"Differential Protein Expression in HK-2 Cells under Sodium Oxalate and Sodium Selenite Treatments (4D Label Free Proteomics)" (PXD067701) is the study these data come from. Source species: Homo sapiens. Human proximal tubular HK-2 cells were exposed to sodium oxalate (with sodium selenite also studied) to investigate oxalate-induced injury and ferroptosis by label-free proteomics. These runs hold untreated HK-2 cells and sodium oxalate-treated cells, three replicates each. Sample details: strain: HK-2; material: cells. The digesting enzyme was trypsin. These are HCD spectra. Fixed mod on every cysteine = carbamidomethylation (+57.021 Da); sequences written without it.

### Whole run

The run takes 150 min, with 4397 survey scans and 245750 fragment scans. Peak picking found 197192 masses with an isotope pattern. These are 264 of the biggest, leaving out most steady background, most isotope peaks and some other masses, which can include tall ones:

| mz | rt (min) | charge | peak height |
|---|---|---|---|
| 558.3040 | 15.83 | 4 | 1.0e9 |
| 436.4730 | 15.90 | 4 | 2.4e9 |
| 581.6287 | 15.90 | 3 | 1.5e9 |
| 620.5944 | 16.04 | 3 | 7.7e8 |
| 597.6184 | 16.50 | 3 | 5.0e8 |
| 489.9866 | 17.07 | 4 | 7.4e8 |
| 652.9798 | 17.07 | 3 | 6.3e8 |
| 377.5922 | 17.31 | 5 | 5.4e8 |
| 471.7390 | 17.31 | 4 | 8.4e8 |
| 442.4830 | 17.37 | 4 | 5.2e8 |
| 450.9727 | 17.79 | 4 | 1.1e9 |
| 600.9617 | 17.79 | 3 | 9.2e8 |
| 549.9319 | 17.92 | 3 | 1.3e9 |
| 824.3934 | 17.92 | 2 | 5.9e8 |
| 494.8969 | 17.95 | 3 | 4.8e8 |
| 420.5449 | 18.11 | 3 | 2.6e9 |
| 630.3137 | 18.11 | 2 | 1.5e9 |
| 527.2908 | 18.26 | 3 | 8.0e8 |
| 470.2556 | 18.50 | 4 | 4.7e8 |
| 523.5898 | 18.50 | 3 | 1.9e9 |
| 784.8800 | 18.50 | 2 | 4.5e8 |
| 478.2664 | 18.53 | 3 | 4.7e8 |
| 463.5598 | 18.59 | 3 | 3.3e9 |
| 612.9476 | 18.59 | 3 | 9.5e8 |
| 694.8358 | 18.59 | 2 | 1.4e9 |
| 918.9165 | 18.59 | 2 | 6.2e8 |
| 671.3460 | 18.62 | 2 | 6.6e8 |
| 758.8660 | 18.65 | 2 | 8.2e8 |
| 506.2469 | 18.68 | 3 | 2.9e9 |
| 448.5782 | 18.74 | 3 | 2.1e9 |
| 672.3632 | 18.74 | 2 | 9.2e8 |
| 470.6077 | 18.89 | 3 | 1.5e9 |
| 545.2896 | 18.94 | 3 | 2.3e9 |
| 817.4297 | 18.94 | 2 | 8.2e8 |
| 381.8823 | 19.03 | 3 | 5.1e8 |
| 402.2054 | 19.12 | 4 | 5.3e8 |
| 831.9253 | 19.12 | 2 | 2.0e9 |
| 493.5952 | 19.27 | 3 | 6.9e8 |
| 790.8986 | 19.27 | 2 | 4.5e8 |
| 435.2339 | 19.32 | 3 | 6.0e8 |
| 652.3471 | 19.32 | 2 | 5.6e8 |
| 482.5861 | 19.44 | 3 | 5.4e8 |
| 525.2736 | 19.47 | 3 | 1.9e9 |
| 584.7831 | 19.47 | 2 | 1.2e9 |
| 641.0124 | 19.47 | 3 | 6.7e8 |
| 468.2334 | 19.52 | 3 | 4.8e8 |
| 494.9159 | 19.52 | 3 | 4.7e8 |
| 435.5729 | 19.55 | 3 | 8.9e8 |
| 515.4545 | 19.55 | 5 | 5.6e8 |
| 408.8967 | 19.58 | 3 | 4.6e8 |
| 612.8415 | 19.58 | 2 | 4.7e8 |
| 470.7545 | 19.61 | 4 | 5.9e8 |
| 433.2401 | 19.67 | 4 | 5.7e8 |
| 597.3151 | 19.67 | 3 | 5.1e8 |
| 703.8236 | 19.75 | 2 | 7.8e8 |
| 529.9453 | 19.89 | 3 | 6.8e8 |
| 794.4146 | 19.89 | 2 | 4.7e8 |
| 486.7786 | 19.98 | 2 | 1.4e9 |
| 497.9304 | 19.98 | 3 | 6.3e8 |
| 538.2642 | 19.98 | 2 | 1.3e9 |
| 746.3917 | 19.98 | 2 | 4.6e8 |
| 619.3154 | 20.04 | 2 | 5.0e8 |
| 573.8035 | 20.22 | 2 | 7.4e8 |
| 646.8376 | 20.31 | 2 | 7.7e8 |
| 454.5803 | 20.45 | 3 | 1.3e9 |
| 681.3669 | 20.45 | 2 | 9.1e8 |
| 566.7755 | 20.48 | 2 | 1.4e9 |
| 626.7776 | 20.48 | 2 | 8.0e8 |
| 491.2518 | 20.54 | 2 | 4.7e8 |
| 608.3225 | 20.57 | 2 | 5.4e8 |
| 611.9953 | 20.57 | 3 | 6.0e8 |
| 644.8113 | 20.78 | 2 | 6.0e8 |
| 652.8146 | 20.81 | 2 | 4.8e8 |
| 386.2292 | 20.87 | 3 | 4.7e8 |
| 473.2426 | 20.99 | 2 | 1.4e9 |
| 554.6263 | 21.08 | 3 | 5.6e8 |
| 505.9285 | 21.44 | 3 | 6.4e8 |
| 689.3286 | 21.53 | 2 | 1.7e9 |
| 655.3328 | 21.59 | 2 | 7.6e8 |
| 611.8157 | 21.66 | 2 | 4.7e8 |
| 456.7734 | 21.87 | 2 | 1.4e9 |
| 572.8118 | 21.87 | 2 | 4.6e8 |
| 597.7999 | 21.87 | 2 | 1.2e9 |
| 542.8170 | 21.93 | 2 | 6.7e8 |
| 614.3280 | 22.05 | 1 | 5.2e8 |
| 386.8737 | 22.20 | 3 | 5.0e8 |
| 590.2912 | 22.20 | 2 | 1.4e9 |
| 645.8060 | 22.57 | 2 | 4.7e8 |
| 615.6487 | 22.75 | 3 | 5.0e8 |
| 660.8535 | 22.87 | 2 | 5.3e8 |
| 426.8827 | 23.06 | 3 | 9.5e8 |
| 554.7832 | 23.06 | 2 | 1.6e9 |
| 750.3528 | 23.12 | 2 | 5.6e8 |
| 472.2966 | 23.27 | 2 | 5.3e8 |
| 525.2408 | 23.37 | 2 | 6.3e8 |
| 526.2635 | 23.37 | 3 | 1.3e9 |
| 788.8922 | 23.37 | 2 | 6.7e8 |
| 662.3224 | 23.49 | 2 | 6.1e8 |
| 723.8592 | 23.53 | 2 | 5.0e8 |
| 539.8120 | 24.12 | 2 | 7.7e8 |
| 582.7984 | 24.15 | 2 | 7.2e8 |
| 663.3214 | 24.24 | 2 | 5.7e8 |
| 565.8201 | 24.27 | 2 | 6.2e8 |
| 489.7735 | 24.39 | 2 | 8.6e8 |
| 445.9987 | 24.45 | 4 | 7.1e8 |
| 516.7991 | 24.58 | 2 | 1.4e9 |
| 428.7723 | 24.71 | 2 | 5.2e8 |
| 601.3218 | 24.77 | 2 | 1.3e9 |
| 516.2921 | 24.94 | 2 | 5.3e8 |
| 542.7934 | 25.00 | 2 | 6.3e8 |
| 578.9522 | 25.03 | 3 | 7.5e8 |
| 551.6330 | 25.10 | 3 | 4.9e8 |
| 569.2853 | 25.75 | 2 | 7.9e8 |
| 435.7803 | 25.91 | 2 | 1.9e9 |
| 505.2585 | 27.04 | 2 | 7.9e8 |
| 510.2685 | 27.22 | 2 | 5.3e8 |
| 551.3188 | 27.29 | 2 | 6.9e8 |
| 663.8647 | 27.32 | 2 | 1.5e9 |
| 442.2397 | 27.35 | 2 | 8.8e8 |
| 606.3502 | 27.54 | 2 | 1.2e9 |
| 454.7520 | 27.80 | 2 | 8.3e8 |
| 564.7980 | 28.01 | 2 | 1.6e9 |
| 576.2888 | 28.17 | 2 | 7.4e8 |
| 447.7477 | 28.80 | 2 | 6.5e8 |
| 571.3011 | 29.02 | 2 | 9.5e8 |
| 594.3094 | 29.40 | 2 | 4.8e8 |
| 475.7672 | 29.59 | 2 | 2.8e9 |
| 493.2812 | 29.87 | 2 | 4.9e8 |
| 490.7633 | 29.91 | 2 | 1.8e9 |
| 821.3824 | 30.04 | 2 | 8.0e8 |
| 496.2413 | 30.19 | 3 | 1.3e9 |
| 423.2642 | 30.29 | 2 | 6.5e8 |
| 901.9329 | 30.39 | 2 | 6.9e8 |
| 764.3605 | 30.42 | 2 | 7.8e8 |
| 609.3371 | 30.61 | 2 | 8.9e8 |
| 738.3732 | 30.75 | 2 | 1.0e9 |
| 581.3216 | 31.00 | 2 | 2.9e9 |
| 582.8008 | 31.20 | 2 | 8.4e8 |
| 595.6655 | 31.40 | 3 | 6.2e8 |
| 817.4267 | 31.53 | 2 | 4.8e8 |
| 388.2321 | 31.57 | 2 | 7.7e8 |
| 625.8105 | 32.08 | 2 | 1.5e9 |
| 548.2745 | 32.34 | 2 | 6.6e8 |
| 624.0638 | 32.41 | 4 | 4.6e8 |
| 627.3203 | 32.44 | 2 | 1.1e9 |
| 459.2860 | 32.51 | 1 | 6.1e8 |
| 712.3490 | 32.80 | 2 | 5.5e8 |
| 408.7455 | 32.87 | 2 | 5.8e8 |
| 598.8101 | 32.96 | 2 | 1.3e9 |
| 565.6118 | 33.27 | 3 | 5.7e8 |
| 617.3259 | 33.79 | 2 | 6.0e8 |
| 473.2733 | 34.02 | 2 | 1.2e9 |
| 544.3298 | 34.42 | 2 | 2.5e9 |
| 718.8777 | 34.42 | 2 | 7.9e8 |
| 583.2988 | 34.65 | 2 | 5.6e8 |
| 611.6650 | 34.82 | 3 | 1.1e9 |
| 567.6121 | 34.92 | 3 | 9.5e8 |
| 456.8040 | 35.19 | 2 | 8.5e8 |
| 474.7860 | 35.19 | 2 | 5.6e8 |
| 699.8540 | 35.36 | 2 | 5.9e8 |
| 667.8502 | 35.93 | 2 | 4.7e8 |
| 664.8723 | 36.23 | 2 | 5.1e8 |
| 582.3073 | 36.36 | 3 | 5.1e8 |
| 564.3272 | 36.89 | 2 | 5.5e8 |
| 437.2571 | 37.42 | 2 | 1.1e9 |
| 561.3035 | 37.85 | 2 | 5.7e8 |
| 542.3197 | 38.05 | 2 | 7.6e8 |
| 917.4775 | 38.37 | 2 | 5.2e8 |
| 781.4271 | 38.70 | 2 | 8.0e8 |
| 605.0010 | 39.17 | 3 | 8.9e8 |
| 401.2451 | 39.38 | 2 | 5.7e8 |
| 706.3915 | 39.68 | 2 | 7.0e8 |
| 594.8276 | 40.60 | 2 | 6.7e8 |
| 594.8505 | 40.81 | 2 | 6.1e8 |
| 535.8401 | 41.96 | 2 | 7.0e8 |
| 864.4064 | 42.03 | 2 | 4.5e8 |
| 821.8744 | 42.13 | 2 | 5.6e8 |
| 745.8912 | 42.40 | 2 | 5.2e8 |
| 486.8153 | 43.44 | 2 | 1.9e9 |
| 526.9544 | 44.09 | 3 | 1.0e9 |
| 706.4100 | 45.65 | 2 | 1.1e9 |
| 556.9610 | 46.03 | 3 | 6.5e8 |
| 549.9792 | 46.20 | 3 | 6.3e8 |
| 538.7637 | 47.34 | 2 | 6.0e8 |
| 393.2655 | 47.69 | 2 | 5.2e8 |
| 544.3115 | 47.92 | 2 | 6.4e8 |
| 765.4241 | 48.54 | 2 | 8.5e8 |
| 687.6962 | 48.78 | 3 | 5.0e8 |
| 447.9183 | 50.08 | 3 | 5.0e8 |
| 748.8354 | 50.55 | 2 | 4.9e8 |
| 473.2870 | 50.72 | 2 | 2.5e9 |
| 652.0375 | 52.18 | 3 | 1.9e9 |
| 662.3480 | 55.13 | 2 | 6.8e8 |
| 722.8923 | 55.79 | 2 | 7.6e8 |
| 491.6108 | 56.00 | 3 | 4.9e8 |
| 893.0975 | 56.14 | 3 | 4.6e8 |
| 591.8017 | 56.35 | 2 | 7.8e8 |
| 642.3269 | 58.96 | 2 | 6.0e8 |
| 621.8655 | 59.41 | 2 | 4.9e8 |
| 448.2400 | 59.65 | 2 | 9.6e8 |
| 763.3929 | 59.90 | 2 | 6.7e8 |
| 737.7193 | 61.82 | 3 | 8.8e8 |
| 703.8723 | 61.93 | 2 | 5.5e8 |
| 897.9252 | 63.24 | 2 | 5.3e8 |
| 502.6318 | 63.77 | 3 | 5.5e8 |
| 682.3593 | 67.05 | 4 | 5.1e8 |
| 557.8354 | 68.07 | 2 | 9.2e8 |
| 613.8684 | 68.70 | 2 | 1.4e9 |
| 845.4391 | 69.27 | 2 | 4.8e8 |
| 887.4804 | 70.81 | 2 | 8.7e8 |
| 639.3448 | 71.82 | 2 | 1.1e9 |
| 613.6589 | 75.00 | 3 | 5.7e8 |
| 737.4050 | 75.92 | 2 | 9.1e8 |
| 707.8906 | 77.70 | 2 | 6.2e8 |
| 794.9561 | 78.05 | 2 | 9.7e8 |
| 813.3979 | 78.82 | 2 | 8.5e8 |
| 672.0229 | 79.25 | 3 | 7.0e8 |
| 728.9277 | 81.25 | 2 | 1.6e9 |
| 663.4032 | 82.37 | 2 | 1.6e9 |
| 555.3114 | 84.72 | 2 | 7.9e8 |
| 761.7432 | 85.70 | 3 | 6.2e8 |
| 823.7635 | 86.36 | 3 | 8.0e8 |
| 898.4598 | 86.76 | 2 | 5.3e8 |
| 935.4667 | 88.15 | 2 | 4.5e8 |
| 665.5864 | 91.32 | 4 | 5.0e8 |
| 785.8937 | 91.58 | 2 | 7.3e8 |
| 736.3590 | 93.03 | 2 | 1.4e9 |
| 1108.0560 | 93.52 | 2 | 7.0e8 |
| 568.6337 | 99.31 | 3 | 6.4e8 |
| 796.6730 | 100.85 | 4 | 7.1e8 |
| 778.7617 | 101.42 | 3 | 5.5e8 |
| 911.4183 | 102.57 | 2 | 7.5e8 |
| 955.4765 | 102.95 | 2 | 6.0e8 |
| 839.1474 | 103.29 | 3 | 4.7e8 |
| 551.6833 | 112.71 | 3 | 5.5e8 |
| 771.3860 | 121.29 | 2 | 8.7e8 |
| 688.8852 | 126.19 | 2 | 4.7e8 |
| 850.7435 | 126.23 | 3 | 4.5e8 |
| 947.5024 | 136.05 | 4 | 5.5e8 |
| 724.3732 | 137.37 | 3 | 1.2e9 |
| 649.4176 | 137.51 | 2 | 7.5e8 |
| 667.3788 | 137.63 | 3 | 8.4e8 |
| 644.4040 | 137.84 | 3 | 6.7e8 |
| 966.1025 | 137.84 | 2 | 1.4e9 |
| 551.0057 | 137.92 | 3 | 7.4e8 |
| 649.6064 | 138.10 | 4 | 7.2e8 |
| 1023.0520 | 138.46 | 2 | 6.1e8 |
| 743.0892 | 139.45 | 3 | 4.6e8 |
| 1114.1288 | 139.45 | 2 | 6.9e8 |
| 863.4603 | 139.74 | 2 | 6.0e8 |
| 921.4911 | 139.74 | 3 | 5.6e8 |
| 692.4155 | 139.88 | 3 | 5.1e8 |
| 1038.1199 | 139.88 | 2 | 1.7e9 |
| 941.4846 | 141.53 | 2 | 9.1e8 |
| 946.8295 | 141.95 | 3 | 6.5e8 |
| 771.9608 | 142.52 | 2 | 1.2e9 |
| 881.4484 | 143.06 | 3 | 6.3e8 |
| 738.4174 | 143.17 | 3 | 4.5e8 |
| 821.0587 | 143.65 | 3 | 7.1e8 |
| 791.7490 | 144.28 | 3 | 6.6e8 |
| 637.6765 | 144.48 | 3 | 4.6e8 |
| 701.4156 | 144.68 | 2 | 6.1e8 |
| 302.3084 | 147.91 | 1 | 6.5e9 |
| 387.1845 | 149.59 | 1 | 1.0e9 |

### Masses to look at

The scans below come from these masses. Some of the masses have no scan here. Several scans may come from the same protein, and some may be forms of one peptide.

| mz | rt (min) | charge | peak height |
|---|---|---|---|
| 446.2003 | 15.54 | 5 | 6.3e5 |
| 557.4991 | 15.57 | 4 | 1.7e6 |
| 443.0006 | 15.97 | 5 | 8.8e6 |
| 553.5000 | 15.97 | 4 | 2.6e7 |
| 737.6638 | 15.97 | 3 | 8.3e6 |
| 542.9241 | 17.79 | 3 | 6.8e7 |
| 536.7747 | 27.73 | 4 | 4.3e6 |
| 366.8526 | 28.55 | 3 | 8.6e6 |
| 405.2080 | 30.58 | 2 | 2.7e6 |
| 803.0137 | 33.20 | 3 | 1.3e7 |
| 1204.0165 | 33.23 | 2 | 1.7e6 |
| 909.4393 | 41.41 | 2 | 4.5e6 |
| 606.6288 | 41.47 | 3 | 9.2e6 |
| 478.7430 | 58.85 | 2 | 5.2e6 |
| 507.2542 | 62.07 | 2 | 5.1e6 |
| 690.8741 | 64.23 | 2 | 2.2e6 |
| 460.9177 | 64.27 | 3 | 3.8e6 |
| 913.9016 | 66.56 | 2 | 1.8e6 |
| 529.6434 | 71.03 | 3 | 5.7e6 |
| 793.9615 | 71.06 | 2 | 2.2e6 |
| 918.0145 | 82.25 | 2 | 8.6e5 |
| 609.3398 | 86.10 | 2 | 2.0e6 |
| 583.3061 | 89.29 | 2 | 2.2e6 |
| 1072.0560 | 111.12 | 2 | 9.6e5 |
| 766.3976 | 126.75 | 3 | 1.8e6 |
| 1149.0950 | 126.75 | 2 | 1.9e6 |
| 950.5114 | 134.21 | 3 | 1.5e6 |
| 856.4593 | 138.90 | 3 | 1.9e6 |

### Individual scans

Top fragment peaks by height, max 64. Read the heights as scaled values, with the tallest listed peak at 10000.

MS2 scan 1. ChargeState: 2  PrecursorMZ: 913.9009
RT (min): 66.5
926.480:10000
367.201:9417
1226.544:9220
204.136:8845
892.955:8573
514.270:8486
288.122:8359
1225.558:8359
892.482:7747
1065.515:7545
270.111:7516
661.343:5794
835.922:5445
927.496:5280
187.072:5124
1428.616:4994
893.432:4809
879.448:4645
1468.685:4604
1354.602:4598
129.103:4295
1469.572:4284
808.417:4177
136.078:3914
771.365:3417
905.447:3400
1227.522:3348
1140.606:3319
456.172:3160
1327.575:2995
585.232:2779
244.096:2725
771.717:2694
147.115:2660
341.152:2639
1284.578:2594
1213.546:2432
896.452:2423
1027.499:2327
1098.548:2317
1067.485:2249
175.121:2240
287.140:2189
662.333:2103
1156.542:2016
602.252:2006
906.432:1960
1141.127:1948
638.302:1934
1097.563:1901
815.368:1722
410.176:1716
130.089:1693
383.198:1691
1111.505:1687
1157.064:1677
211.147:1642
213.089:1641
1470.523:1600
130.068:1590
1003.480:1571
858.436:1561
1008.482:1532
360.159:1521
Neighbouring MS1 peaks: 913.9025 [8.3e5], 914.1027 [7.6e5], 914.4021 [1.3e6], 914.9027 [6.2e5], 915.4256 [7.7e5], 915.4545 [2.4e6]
Explained peaks: {"y1 +K": 147.115, "y2 +G": 204.136, "y3 +Y": 367.201, "y4 +F": 514.270, "y5 +F": 661.343, "y6 +F": 808.417, "y7 +A": 879.448, "y8 +E": 1008.482, "y9 +G": 1065.515, "y10 +C": 1225.558, "y11 +E": 1354.602, "b2 +GE": 187.072, "b3 +T": 288.122, "b6 +ANE": 602.252, "y1-H2O": 129.103, "y1-NH3": 130.089, "b3-H2O": 270.111, "b4-H2O": 341.152, "b5-NH3": 456.172, "internal NE": 244.096, "internal TAN": 287.140, "immonium Y": 136.078}
Putative IDs:
1. GETANECGEAFFFYGK (high, 99%)
Protein: Nuclear autoantigenic sperm protein (NASP, P49321)

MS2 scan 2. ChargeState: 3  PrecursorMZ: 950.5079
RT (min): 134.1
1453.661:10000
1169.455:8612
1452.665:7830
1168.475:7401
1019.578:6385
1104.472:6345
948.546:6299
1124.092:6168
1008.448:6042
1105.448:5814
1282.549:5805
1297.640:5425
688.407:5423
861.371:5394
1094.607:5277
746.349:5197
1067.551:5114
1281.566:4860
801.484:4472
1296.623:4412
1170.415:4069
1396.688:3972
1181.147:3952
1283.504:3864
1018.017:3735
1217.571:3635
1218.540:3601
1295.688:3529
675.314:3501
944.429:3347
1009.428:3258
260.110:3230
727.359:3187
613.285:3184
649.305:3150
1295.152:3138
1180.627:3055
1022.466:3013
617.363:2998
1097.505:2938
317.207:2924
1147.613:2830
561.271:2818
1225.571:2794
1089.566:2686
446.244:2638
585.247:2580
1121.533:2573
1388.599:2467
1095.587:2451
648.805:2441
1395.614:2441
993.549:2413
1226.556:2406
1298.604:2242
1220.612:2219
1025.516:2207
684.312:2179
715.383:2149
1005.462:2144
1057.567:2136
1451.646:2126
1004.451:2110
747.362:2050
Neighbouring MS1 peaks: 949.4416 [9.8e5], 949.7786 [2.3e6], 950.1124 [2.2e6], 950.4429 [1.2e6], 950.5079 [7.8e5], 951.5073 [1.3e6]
Explained peaks: {"y8": 993.549, "y9 +T": 1094.607, "y17++": 1018.017, "y18++ +V": 1067.551, "y19++ +L": 1124.092, "y20++ +L": 1180.627, "b2 +VC": 260.110, "b6": 715.383, "b9 +VSR": 1057.567}
Putative IDs:
1. VCTQLLVSRPDEENITSYLQLIEK at M+1 (fairly high, 85%)
Protein: Protein Smaug homolog 2 (SAMD4B, Q5PRF9)

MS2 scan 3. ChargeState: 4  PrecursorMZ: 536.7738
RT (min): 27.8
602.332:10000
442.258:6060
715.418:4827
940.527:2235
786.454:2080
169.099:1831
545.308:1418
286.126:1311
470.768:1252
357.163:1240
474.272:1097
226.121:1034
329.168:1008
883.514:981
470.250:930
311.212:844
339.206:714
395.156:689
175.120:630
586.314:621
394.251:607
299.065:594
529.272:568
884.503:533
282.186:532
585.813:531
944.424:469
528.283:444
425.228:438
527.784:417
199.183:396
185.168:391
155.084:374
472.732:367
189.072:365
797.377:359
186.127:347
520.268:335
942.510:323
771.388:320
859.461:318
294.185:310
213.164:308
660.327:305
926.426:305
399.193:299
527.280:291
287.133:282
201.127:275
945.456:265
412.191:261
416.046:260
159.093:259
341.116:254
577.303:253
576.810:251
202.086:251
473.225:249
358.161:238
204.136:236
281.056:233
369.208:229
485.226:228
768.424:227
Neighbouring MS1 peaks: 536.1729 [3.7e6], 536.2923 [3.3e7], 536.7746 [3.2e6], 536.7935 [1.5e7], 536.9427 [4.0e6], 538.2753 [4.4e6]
Explained peaks: {"y1 +R": 175.120, "y8": 940.527, "y8++": 470.768, "b7++": 329.168, "b10++ +SSN": 473.225}
Putative IDs:
1. KPTDGASSSNCVTDISHLVR (low, 60%)
Protein: Nuclear autoantigenic sperm protein (NASP, P49321), if the peptide is right

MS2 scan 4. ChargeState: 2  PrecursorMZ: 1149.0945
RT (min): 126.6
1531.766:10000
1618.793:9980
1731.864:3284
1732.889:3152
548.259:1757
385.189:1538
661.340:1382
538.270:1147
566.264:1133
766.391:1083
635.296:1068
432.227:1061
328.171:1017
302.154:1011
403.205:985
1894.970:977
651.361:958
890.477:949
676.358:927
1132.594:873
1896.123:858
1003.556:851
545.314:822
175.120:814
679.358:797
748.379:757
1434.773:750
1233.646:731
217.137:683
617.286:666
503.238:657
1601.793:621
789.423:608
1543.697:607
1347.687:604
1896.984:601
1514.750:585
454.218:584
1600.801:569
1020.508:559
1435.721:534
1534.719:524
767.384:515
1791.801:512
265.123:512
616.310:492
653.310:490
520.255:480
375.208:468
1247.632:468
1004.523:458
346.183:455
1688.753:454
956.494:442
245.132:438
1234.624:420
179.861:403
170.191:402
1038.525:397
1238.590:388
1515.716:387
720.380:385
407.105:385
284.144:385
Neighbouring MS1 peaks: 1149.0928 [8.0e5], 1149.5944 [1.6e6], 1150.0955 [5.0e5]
Explained peaks: {"y1 +R": 175.120, "y3 +QE": 432.227, "y4 +I": 545.314, "y5 +M": 676.358, "y6 +L": 789.423, "y7 +T": 890.477, "y8 +L": 1003.556, "y9 +E": 1132.594, "y10 +T": 1233.646, "y11 +N": 1347.687, "y13 +PS": 1531.766, "y14 +S": 1618.793, "y15 +I": 1731.864, "y16 +Y": 1894.970, "b3 +GPF": 302.154, "b4 +T": 403.205, "b5 +Y": 566.264, "b6 +I": 679.358, "b7 +S": 766.391, "y13-NH3": 1514.750, "y14-H2O": 1600.801, "y14-NH3": 1601.793, "b3-H2O": 284.144, "b4-H2O": 385.189, "b5-H2O": 548.259, "b6-H2O": 661.340, "b7-H2O": 748.379, "a5": 538.270, "internal LM-CO": 217.137, "internal LM": 245.132, "internal TLM-H2O": 328.171, "internal TLM": 346.183}
Putative IDs:
1. GPFTYISPSNTELTLMIQER (high, 99%)
Protein: Adhesion G protein-coupled receptor E5 (ADGRE5, P48960)

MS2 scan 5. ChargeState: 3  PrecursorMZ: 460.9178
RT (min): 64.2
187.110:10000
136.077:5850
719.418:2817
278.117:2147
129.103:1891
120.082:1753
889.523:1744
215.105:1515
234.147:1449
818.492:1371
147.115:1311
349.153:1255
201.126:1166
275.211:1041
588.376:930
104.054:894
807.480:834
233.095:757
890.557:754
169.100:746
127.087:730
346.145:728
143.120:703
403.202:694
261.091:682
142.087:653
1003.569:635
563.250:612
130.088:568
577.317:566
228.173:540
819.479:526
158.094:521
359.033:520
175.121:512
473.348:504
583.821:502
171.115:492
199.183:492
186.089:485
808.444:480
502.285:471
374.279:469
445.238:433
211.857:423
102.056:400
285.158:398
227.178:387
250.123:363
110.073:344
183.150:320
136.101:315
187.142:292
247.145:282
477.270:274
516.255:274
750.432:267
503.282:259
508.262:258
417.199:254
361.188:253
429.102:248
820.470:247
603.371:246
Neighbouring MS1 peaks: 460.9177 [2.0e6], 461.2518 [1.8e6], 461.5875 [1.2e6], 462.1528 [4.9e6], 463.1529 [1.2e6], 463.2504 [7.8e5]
Explained peaks: {"y1 +K": 147.115, "y2 +K": 275.211, "y3 +V": 374.279, "y4 +V": 473.348, "y5 +D": 588.376, "y6 +M": 719.418, "y7 +V": 818.492, "y8 +A": 889.523, "y9 +N": 1003.569, "y9++": 502.285, "y10++ +Y": 583.821, "b2 +DV": 215.105, "b5 +YNA": 563.250, "y1-H2O": 129.103, "y1-NH3": 130.088, "a2": 187.110, "internal AV-CO": 143.120, "internal NA-CO": 158.094, "internal AV": 171.115, "internal NA": 186.089, "internal VK": 228.173, "internal YN-CO": 250.123, "internal YN": 278.117, "internal NAV": 285.158, "internal VMD": 346.145, "internal YNA": 349.153, "immonium M": 104.054, "immonium Y": 136.077}
Putative IDs:
1. DVYNAVMDVVKK (high, 99%)
Protein: FACT complex subunit SPT16 (SUPT16H, Q9Y5B9)

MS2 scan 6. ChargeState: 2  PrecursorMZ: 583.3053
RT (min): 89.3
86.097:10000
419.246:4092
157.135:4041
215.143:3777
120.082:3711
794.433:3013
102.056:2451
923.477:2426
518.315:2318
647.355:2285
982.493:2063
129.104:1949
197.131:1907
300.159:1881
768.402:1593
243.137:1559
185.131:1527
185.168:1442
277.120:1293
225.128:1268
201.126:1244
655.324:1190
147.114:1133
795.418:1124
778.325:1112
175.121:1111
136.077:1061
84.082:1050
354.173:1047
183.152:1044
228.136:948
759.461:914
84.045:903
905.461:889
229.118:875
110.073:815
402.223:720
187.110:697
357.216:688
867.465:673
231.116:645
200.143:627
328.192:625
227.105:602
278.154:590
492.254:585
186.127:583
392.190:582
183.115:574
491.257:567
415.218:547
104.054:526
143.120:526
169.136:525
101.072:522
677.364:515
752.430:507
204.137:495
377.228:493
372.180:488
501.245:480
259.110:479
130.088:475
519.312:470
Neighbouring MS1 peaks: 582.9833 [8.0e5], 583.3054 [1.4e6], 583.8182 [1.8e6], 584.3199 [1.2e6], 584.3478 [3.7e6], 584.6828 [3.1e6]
Explained peaks: {"y1 +R": 175.121, "y3 +PF": 419.246, "y4 +V": 518.315, "y5 +E": 647.355, "y6 +F": 794.433, "y7 +E": 923.477, "b2 +EL": 243.137, "b3 +E": 372.180, "y3-NH3": 402.223, "y7-H2O": 905.461, "b2-H2O": 225.128, "b3-H2O": 354.173, "b4-H2O": 501.245, "a1": 102.056, "a2": 215.143, "internal VP-CO": 169.136, "internal VP": 197.131, "internal EF-H2O": 259.110, "internal EF": 277.120, "immonium E-H2O": 84.045, "immonium L/I": 86.097, "immonium F": 120.082}
Putative IDs:
1. ELEFEVPFR (high, 99%)
Protein: FACT complex subunit SPT16 (SUPT16H, Q9Y5B9)

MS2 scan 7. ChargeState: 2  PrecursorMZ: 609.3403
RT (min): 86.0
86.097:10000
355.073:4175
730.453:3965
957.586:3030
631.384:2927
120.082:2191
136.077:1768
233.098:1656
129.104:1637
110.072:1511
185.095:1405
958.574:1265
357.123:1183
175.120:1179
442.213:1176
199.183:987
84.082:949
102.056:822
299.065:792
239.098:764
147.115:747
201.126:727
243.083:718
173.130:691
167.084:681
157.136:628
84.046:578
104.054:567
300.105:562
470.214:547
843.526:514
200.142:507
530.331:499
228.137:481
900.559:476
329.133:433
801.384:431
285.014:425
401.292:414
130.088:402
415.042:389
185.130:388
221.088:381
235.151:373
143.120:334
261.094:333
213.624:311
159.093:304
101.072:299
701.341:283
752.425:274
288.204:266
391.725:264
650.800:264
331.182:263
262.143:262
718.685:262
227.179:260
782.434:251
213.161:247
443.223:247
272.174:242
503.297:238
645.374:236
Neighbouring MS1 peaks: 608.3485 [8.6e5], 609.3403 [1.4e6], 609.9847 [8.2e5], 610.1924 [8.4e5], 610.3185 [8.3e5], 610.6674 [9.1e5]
Explained peaks: {"y1 +R": 175.120, "y2 +I": 288.204, "y3 +L": 401.292, "y4 +E": 530.331, "y5 +T": 631.384, "y6 +V": 730.453, "y7 +I": 843.526, "y8 +G": 900.559, "y9 +G": 957.586, "b2 +EM": 261.094, "b2-H2O": 243.083, "b3-H2O": 300.105, "b4-H2O": 357.123, "b5-H2O": 470.214, "a1": 102.056, "a2": 233.098, "internal VT-CO": 173.130, "internal LI-CO": 199.183, "internal VT": 201.126, "internal IV": 213.161, "internal LI": 227.179, "internal GGI": 228.137, "immonium E-H2O": 84.046, "immonium L/I": 86.097, "immonium M": 104.054}
Putative IDs:
1. EMGGIVTELIR (high, 99%)
Protein: CD82 antigen (CD82, P27701)

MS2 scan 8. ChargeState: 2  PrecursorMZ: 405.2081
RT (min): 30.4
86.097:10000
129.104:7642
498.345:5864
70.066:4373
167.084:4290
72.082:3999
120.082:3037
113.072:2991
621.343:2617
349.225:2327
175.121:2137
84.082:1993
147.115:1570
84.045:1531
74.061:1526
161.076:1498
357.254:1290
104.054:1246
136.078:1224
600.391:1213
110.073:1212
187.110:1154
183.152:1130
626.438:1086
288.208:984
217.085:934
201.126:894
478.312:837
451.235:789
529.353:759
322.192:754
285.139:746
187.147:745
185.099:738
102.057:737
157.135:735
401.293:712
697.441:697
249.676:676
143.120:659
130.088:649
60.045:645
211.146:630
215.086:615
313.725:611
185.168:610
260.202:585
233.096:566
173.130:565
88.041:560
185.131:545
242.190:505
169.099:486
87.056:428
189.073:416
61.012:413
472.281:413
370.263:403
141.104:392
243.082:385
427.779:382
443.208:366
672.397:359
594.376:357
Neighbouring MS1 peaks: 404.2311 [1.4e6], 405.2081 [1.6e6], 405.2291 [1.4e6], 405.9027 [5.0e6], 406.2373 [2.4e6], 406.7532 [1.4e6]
Explained peaks: {"y1 +R": 175.121, "y2 +F": 322.192, "y3 +E": 451.235, "y5 +GI": 621.343, "a2": 161.076, "immonium E-H2O": 84.045, "immonium L/I": 86.097, "immonium E": 102.057, "immonium M": 104.054, "immonium F": 120.082}
Putative IDs:
1. GMGIEFR (very low, 30%)
Protein: FACT complex subunit SPT16 (SUPT16H, Q9Y5B9), if the peptide is right

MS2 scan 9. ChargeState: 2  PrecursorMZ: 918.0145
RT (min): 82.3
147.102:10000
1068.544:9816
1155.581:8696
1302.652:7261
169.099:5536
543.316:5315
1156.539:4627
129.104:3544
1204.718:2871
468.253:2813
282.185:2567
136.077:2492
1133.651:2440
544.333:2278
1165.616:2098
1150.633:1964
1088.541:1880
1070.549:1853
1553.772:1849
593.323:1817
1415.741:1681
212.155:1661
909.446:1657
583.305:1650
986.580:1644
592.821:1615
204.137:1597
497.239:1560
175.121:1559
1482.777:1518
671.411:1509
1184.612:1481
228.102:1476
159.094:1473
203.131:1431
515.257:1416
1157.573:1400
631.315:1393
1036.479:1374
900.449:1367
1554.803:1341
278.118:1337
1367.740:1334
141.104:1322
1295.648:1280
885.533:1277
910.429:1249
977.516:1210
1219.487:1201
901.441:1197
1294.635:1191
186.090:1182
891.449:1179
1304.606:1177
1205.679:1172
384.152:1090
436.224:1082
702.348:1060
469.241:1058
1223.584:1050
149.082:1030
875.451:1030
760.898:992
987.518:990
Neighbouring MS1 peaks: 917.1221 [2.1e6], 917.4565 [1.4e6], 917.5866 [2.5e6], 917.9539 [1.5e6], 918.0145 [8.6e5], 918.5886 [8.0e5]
Explained peaks: {"y2 +GK": 204.137, "y5 +PEL": 543.316, "y6 +K": 671.411, "y8 +TL": 885.533, "y9 +T": 986.580, "y10 +F": 1133.651, "y12 +YA": 1367.740, "y13 +D": 1482.777, "b2 +PA": 169.099, "b3 +I": 282.185, "b5 +AD": 468.253, "b6 +Y": 631.315, "b7 +A": 702.348, "y1-H2O": 129.104, "a2": 141.104, "immonium Y": 136.077}
Putative IDs:
1. PAIADYAFTTLKPELGK (high, 99%)
Protein: GTP-binding protein 10 (GTPBP10, A4D1E9)

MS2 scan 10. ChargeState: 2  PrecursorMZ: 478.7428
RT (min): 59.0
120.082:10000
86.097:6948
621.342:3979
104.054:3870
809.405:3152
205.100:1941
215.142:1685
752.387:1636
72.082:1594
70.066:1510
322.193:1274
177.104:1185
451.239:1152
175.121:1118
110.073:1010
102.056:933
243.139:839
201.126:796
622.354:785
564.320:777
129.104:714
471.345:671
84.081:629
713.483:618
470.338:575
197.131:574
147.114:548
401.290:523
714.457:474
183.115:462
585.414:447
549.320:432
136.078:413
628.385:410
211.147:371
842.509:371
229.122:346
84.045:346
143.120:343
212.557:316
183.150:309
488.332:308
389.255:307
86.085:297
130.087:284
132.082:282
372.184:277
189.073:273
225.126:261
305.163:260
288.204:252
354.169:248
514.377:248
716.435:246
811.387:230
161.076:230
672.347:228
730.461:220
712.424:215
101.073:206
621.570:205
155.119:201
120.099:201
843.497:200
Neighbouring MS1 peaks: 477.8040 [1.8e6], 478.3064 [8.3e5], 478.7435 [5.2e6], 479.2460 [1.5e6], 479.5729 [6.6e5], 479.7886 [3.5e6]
Explained peaks: {"y1 +R": 175.121, "y2 +F": 322.193, "y3 +E": 451.239, "y4 +I": 564.320, "y5 +G": 621.342, "y6 +M": 752.387, "y7 +G": 809.405, "b2 +FG": 205.100, "y2-NH3": 305.163, "a2": 177.104, "internal GM-CO": 161.076, "internal GM": 189.073, "immonium E-H2O": 84.045, "immonium L/I": 86.097, "immonium E": 102.056, "immonium M": 104.054, "immonium F": 120.082}
Putative IDs:
1. FGMGIEFR (high, 99%)
Protein: FACT complex subunit SPT16 (SUPT16H, Q9Y5B9)

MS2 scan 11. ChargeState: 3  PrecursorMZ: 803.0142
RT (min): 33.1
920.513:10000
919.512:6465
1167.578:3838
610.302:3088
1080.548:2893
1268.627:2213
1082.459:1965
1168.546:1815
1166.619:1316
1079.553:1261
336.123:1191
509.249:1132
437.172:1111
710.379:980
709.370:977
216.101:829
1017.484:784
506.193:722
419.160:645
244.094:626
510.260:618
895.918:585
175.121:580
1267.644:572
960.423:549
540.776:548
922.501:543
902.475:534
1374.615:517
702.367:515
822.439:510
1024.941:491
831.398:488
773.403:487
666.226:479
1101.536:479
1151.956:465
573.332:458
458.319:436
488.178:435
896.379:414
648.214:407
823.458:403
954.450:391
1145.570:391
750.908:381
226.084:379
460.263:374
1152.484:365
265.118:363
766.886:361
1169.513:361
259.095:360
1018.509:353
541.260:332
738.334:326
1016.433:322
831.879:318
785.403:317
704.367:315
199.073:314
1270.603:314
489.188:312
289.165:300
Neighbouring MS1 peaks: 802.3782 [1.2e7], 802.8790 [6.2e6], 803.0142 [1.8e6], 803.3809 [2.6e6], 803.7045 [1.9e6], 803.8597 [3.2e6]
Explained peaks: {"y1 +R": 175.121, "y5": 573.332, "y6 +E": 702.367, "y7 +A": 773.403, "y8 +E": 902.475, "y9 +D": 1017.484, "y9++": 509.249, "y10 +K": 1145.570, "y16++": 960.423, "y17++ +E": 1024.941, "y18++ +D": 1082.459, "b2 +NE": 244.094, "y17-NH3++": 1016.433, "b2-H2O": 226.084, "a2": 216.101}
Putative IDs:
1. NEDEEEEEEEKDEAEDLLGR (high, 99%)
Protein: FACT complex subunit SPT16 (SUPT16H, Q9Y5B9)

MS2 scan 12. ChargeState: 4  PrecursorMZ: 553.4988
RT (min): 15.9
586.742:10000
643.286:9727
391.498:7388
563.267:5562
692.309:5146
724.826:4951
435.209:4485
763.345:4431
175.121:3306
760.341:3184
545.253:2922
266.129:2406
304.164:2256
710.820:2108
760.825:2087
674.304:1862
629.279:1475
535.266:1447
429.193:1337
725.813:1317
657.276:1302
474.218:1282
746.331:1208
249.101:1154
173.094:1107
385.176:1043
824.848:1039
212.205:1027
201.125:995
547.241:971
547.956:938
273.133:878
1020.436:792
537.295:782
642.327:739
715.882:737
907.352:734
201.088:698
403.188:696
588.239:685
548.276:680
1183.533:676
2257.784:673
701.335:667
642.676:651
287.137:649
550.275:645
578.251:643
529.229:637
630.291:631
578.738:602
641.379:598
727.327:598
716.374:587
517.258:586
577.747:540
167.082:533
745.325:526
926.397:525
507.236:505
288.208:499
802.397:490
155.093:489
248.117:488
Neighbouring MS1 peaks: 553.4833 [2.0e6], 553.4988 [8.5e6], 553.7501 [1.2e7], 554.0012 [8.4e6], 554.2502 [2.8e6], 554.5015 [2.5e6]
Explained peaks: {"y1 +R": 175.121, "y2 +E": 304.164, "y3 +M": 435.209, "y4 +Q": 563.267, "y5 +E": 692.309, "y6 +A": 763.345, "b2 +HQ": 266.129, "b3 +H": 403.188, "b8++": 529.229, "b9++ +D": 586.742, "b9+++": 391.498, "b10++ +L": 643.286, "b10+++": 429.193, "b11++ +Y": 724.826, "b12++ +A": 760.341, "b13++ +E": 824.848, "y2-NH3": 287.137, "y4-H2O": 545.253, "y4-H2O++": 273.133, "y5-H2O": 674.304, "y6-NH3": 746.331, "b2-H2O": 248.117, "b2-NH3": 249.101, "b3-H2O": 385.176, "internal AE-CO": 173.094, "internal AE": 201.088}
Putative IDs:
1. HQHMHDRDDLYAEQMER (high, 99%)
Protein: FACT complex subunit SPT16 (SUPT16H, Q9Y5B9)

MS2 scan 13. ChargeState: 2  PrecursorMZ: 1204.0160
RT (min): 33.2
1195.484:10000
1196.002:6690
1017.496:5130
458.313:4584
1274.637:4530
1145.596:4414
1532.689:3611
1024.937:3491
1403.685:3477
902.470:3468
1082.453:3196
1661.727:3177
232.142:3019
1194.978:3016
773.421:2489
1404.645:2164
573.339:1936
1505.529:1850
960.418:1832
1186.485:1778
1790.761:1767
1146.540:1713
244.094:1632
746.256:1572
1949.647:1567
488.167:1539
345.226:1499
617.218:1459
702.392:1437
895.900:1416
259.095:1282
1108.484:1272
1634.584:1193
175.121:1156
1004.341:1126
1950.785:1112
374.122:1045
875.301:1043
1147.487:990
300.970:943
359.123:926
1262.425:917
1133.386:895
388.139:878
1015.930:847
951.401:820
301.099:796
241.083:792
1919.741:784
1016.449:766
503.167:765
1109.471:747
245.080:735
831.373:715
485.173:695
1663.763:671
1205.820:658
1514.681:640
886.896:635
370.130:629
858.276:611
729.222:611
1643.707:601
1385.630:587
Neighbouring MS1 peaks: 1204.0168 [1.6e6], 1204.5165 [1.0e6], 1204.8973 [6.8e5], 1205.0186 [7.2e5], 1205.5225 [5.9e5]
Same neutral mass as scan 11, in a different charge state and at about the same time. Recurring here: that scan's y5, y7, y8, y9, y10, y16++, y17++ and y18++.
Explained peaks: {"y1 +R": 175.121, "y2 +G": 232.142, "y3 +L": 345.226, "y4 +L": 458.313, "y5 +D": 573.339, "y6 +E": 702.392, "y7 +A": 773.421, "y8 +E": 902.470, "y9 +D": 1017.496, "y10 +K": 1145.596, "y11 +E": 1274.637, "y12 +E": 1403.685, "y13 +E": 1532.689, "y14 +E": 1661.727, "y14++": 831.373, "y15 +E": 1790.761, "y15++": 895.900, "y16++ +E": 960.418, "y17++ +E": 1024.937, "y18++ +D": 1082.453, "b2 +NE": 244.094, "b3 +D": 359.123, "b4 +E": 488.167, "b5 +E": 617.218, "b6 +E": 746.256, "b7 +E": 875.301, "b8 +E": 1004.341, "b9 +E": 1133.386, "b10 +E": 1262.425, "b12 +KD": 1505.529, "b13 +E": 1634.584, "y12-H2O": 1385.630, "y13-H2O": 1514.681, "y15-H2O++": 886.896, "y16-H2O++": 951.401, "y17-H2O++": 1015.930, "y17-NH3++": 1016.449, "b6-NH3": 729.222, "b7-NH3": 858.276, "precursor-H2O++": 1194.978, "precursor-NH3++": 1195.484, "internal EE-H2O": 241.083, "internal ED": 245.080, "internal EE": 259.095, "internal EEE-H2O": 370.130, "internal EDE": 374.122, "internal EEE": 388.139, "internal EDEE": 503.167}
Putative IDs:
1. NEDEEEEEEEKDEAEDLLGR (high, 99%)
Protein: FACT complex subunit SPT16 (SUPT16H, Q9Y5B9)

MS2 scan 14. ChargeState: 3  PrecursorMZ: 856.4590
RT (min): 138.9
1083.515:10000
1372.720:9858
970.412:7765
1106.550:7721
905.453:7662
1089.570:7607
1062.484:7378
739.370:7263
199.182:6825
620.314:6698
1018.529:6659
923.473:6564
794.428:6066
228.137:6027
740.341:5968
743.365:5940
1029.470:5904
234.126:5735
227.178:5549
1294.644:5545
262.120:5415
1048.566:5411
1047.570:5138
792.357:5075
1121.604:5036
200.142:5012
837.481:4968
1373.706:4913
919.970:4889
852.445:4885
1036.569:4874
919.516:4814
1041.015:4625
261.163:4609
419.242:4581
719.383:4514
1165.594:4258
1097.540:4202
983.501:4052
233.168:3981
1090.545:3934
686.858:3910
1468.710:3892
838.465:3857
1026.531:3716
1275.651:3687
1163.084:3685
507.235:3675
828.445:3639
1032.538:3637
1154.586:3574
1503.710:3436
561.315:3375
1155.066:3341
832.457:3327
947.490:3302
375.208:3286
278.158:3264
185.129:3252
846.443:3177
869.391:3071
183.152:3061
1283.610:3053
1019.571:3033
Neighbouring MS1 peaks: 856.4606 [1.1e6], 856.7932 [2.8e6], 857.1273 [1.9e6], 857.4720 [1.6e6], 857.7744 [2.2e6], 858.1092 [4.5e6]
Compared with scan 6, the neutral mass is about 1401.76 Da heavier. The peaks in common include scan 6's y3, y6 and y7.
Explained peaks: {"y3 +PFR": 419.242, "y6 +FEV": 794.428, "y7 +E": 923.473, "y8 +L": 1036.569, "y9 +E": 1165.594, "y10 +E": 1294.644, "b2 +NF": 262.120, "b3 +I": 375.208, "y7-H2O": 905.453, "y8-H2O": 1018.529, "a2": 234.126}
Putative IDs:
1. NFIEKVEALTKEELEFEVPFR (fairly high, 90%)
Protein: FACT complex subunit SPT16 (SUPT16H, Q9Y5B9)

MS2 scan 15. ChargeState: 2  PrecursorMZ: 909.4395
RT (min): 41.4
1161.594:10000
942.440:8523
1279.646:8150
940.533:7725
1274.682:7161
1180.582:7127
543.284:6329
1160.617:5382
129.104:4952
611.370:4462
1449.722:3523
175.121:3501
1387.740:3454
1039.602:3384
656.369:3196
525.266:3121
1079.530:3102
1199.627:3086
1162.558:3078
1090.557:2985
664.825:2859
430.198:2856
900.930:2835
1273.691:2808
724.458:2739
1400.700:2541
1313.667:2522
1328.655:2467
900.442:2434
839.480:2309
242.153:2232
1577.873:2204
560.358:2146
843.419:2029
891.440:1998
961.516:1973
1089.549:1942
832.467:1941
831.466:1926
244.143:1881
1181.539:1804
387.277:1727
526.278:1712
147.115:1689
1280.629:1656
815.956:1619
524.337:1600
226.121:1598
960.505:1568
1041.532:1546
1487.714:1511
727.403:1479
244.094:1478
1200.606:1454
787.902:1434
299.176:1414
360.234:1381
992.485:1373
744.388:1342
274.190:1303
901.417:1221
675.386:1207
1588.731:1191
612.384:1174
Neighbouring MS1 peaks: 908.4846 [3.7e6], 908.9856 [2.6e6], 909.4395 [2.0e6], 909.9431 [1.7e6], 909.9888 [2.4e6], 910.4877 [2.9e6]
Explained peaks: {"y1 +R": 175.121, "y2 +V": 274.190, "y3 +L": 387.277, "y4 +H": 524.337, "y5 +S": 611.370, "y6 +I": 724.458, "y7 +D": 839.480, "y8 +T": 940.533, "y9 +V": 1039.602, "y10 +C": 1199.627, "y11 +N": 1313.667, "y12 +S": 1400.700, "y13 +S": 1487.714, "y13++": 744.388, "y14++ +S": 787.902, "b3 +DGA": 244.094, "y16-NH3++": 843.419, "precursor-H2O++": 900.442, "precursor-NH3++": 900.930}
Putative IDs:
1. DGASSSNCVTDISHLVR (high, 99%)
Protein: Nuclear autoantigenic sperm protein (NASP, P49321)

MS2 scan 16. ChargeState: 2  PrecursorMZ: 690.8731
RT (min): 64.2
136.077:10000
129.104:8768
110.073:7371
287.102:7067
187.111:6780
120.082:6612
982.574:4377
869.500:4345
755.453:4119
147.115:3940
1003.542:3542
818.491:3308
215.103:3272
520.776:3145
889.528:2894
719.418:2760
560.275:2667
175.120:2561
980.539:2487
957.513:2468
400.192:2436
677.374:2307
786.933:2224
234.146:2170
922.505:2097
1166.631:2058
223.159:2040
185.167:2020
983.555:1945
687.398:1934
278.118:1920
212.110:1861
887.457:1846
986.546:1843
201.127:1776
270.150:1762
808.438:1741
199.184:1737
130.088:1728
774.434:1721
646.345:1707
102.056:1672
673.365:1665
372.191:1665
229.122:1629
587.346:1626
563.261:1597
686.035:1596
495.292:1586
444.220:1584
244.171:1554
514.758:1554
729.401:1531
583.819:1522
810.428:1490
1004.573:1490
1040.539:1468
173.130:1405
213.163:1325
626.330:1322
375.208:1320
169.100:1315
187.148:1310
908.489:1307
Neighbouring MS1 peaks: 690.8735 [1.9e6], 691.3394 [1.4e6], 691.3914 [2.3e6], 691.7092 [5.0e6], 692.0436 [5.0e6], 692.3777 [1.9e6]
Same neutral mass as scan 5, in a different charge state and at about the same time. Recurring here: that scan's b2, b5, y1, y6, y7, y8 and y10++.
Explained peaks: {"y1 +K": 147.115, "y6": 719.418, "y7 +V": 818.491, "y8 +A": 889.528, "y9 +N": 1003.542, "y10 +Y": 1166.631, "y10++": 583.819, "b2 +DV": 215.103, "b5 +YNA": 563.261, "y1-H2O": 129.104, "y1-NH3": 130.088, "y9-NH3": 986.546, "a2": 187.111, "immonium Y": 136.077}
Putative IDs:
1. DVYNAVMDVVKK (high, 99%)
Protein: FACT complex subunit SPT16 (SUPT16H, Q9Y5B9)

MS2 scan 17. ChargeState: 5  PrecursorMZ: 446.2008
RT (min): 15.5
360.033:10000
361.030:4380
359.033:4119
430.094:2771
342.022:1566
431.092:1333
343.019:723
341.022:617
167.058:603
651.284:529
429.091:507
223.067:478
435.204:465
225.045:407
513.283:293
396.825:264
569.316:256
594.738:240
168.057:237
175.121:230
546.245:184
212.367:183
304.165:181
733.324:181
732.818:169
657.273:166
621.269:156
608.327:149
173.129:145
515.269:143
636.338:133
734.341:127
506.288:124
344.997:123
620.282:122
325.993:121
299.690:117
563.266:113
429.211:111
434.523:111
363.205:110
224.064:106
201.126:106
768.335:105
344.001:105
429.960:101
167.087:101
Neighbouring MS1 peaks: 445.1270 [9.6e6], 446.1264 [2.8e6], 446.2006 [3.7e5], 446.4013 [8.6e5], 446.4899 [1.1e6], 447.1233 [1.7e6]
Compared with scan 12, the neutral mass is about 16.00 Da heavier. Recurring here: scan 12's y1, y2, y3 and y4. Moved by the same mass, divided by the ion's charge: that scan's b9++ to 594.738, b9+++ to 396.825, b10++ to 651.284, b10+++ to 434.523, b11++ to 732.818.
Explained peaks: {"y1 +R": 175.121, "y2 +E": 304.165, "y3 +M": 435.204, "y4 +Q": 563.266, "b9++": 594.738, "b9+++": 396.825, "b10++ +L": 651.284, "b10+++": 434.523, "b11++ +Y": 732.818, "b12++ +A": 768.335, "y4-NH3": 546.245, "b11++ isotope": 733.324}
Putative IDs:
1. HQHM(+15.99)HDRDDLYAEQMER (fairly high, 90%)
Protein: FACT complex subunit SPT16 (SUPT16H, Q9Y5B9)

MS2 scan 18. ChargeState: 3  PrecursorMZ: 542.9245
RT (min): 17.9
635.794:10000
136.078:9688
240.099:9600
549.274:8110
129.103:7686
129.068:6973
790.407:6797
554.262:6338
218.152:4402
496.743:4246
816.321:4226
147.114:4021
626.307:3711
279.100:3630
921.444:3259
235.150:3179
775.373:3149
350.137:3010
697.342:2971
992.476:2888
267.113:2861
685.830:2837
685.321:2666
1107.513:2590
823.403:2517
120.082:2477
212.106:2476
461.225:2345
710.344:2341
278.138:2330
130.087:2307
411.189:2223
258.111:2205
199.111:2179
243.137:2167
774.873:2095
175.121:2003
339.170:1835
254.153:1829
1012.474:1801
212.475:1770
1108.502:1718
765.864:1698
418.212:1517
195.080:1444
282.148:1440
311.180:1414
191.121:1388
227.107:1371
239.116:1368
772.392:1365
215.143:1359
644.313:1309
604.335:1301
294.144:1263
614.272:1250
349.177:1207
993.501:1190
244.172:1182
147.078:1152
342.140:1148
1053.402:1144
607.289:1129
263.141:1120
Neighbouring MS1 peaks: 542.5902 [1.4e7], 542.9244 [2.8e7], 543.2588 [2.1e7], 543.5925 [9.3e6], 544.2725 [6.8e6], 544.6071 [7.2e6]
Explained peaks: {"y1 +K": 147.114, "y2 +A": 218.152, "y5 +KEE": 604.335, "y7 +GE": 790.407, "y8 +M": 921.444, "y8++": 461.225, "y9 +A": 992.476, "y9++": 496.743, "y10 +D": 1107.513, "y10++": 554.262, "y11++ +Y": 635.794, "y12++ +V": 685.321, "b2 +EQ": 258.111, "y1-H2O": 129.103, "y1-NH3": 130.087, "y7-H2O": 772.392, "b2-H2O": 240.099, "b3-H2O": 339.170, "internal VY": 263.141, "internal YD": 279.100, "internal YDA": 350.137, "immonium Y": 136.078}
Putative IDs:
1. EQVYDAMGEKEEAK (high, 99%)
Protein: Nuclear autoantigenic sperm protein (NASP, P49321)

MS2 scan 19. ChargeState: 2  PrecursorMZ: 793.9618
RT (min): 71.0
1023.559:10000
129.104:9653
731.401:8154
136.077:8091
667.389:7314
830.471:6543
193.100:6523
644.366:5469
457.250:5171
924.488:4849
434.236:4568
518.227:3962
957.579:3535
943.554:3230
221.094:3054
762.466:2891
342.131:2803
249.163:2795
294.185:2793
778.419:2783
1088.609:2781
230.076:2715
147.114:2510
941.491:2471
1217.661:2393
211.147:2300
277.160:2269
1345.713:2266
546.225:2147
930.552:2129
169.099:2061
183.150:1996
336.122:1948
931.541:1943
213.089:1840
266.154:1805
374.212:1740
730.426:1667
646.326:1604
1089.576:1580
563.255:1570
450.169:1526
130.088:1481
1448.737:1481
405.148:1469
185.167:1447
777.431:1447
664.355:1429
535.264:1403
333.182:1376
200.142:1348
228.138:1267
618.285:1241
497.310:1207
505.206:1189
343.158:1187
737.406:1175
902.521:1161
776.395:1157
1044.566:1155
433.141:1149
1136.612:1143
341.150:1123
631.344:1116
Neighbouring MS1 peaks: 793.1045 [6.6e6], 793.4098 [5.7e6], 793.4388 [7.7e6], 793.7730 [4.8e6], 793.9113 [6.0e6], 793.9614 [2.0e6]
Explained peaks: {"y9": 957.579, "y10 +M": 1088.609, "y11 +E": 1217.661, "y12 +Q": 1345.713, "y13++ +K": 737.406, "y12-H2O++": 664.355}
Putative IDs:
1. LKQEMGGIVTELIR (fairly high, 90%)
Protein: CD82 antigen (CD82, P27701)

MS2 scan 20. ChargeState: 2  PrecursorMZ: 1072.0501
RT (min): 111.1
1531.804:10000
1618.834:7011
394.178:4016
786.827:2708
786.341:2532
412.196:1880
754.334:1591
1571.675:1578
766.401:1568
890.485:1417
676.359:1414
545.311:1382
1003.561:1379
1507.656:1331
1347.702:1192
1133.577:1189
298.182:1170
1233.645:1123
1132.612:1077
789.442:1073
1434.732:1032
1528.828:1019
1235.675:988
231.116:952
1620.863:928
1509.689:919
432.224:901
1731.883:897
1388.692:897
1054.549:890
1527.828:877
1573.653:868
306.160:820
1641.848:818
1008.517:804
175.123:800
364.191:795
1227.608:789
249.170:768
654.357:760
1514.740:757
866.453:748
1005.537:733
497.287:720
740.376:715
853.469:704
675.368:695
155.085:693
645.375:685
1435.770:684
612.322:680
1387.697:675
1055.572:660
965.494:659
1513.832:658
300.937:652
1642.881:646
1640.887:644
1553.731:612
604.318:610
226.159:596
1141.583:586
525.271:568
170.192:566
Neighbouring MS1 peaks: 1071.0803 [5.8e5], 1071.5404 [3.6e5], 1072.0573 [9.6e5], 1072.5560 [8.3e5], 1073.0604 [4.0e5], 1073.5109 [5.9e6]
Compared with scan 4, this peptide measures about 154.09 Da lighter. Shared peaks include scan 4's y4, y5, y7, y8, y9, y10, y11 and y15. Shifted by that mass: scan 4's b6 to 525.271 (b4 here).
Explained peaks: {"y1 +R": 175.123, "y3 +QE": 432.224, "y4 +I": 545.311, "y5 +M": 676.359, "y6 +L": 789.442, "y7 +T": 890.485, "y8 +L": 1003.561, "y9 +E": 1132.612, "y10 +T": 1233.645, "y11 +N": 1347.702, "y12 +S": 1434.732, "y13 +P": 1531.804, "y13++": 766.401, "y14 +S": 1618.834, "y15 +I": 1731.883, "y15++": 866.453, "b3 +FTY": 412.196, "b4 +I": 525.271, "y13-NH3": 1514.740, "b2-H2O": 231.116, "b3-H2O": 394.178, "internal YIS": 364.191}
Putative IDs:
1. FTYISPSNTELTLMIQER (fairly high, 90%)
Protein: Adhesion G protein-coupled receptor E5 (ADGRE5, P48960)

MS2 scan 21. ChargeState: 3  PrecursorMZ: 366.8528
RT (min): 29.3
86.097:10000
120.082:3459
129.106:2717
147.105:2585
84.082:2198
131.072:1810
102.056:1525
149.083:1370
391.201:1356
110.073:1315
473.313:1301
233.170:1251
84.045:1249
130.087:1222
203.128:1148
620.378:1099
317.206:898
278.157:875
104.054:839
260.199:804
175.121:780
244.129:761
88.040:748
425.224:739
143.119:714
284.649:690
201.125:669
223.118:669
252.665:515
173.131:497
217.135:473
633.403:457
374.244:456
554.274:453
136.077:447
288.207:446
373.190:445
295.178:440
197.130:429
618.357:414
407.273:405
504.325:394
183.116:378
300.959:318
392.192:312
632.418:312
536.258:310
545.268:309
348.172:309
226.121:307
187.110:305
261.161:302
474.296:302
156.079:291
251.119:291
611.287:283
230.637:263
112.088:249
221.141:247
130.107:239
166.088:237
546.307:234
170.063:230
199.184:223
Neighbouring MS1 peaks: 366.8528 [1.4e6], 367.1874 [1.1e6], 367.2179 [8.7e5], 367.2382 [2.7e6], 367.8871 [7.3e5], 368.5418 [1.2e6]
Explained peaks: {"y2 +MK": 278.157, "y3 +F": 425.224, "y4 +E": 554.274, "y5 +G": 611.287, "b2 +DK": 244.129, "b3 +F": 391.201, "b5 +PG": 545.268, "y1-NH3": 130.087, "y4-H2O": 536.258, "b2-H2O": 226.121, "b3-H2O": 373.190, "a1": 88.040, "immonium E-H2O": 84.045, "immonium K-NH3": 84.082, "immonium E": 102.056, "immonium M": 104.054, "immonium F": 120.082}
Putative IDs:
1. DKFPGEFMK (high, 99%)
Protein: FACT complex subunit SPT16 (SUPT16H, Q9Y5B9)

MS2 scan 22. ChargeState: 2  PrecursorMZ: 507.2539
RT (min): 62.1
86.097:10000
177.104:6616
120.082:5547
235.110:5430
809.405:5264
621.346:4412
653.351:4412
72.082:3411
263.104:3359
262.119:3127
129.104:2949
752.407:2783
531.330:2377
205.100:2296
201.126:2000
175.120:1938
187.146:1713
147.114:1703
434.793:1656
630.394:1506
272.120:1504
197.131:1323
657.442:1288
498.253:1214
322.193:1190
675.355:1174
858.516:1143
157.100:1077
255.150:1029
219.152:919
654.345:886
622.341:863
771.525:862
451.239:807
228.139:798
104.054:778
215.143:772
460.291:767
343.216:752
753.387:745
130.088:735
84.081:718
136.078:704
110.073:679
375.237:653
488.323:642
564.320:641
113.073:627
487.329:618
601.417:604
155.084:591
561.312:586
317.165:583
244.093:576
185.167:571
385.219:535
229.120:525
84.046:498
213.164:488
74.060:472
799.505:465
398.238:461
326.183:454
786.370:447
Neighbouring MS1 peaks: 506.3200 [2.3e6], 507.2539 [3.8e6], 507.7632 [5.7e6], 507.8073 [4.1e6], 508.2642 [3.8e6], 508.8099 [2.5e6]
Compared with scan 10, the neutral mass is about 57.02 Da heavier. Recurring here: that scan's y1, y2, y3, y4, y5 and y7. Moved by the same mass: scan 10's b2 to 262.119 (b3 here).
Explained peaks: {"y1 +R": 175.120, "y2 +F": 322.193, "y3 +E": 451.239, "y4 +I": 564.320, "y5 +G": 621.346, "y7 +GM": 809.405, "b2 +GF": 205.100, "b3 +G": 262.119, "a2": 177.104, "precursor-H2O++": 498.253, "immonium E-H2O": 84.046, "immonium L/I": 86.097, "immonium M": 104.054, "immonium F": 120.082}
Putative IDs:
1. GFGMGIEFR (high, 99%)
Protein: FACT complex subunit SPT16 (SUPT16H, Q9Y5B9)

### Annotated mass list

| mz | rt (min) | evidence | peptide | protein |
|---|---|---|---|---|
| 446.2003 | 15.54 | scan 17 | HQHM(+15.99)HDRDDLYAEQMER | SUPT16H |
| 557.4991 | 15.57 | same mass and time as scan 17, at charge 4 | HQHM(+15.99)HDRDDLYAEQMER | SUPT16H |
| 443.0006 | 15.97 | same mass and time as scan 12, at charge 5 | HQHMHDRDDLYAEQMER | SUPT16H |
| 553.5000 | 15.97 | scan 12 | HQHMHDRDDLYAEQMER | SUPT16H |
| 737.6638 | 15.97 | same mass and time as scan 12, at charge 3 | HQHMHDRDDLYAEQMER | SUPT16H |
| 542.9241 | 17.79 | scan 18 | EQVYDAMGEKEEAK | NASP |
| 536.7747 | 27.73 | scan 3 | KPTDGASSSNCVTDISHLVR (uncertain) | NASP, if the peptide is right |
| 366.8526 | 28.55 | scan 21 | DKFPGEFMK | SUPT16H |
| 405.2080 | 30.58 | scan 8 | GMGIEFR (only a guess) | SUPT16H, if the peptide is right |
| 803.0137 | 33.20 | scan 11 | NEDEEEEEEEKDEAEDLLGR | SUPT16H |
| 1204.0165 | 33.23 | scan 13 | NEDEEEEEEEKDEAEDLLGR | SUPT16H |
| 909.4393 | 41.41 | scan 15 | DGASSSNCVTDISHLVR | NASP |
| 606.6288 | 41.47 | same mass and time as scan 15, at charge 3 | DGASSSNCVTDISHLVR | NASP |
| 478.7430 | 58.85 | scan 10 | FGMGIEFR | SUPT16H |
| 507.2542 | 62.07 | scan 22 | GFGMGIEFR | SUPT16H |
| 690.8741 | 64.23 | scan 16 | DVYNAVMDVVKK | SUPT16H |
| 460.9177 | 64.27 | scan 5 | DVYNAVMDVVKK | SUPT16H |
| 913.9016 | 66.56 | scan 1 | GETANECGEAFFFYGK | NASP |
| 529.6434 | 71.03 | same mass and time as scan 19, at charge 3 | LKQEMGGIVTELIR | CD82 |
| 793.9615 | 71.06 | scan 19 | LKQEMGGIVTELIR | CD82 |
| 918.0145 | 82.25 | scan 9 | PAIADYAFTTLKPELGK | GTPBP10 |
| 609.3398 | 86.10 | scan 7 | EMGGIVTELIR | CD82 |
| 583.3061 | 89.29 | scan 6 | ELEFEVPFR | SUPT16H |
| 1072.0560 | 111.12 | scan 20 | FTYISPSNTELTLMIQER | ADGRE5 |
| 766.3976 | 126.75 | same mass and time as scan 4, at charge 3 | GPFTYISPSNTELTLMIQER | ADGRE5 |
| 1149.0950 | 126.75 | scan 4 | GPFTYISPSNTELTLMIQER | ADGRE5 |
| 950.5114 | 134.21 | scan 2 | VCTQLLVSRPDEENITSYLQLIEK at M+1 | SAMD4B |
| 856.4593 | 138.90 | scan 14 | NFIEKVEALTKEELEFEVPFR | SUPT16H |

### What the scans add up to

- Scans 1, 15 and 18: 3 peptides of Nuclear autoantigenic sperm protein (NASP, P49321). These scans cover residues 78-93, 145-158 and 701-717 of its 788 residues. Scan 3 may belong here too.
- Scans 4 and 20: 2 peptides of Adhesion G protein-coupled receptor E5 (ADGRE5, P48960). These scans cover residues 348-367 of its 835 residues.
- Scans 5, 6, 10, 11, 12, 13, 14, 16, 17, 21 and 22: 8 peptides of FACT complex subunit SPT16 (SUPT16H, Q9Y5B9). These scans cover residues 140-148, 324-335, 349-357, 434-453, 754-770 and 782-802 of its 1047 residues. Scan 8 may belong here too.
- Scans 7 and 19: 2 peptides of CD82 antigen (CD82, P27701). These scans cover residues 113-126 of its 267 residues.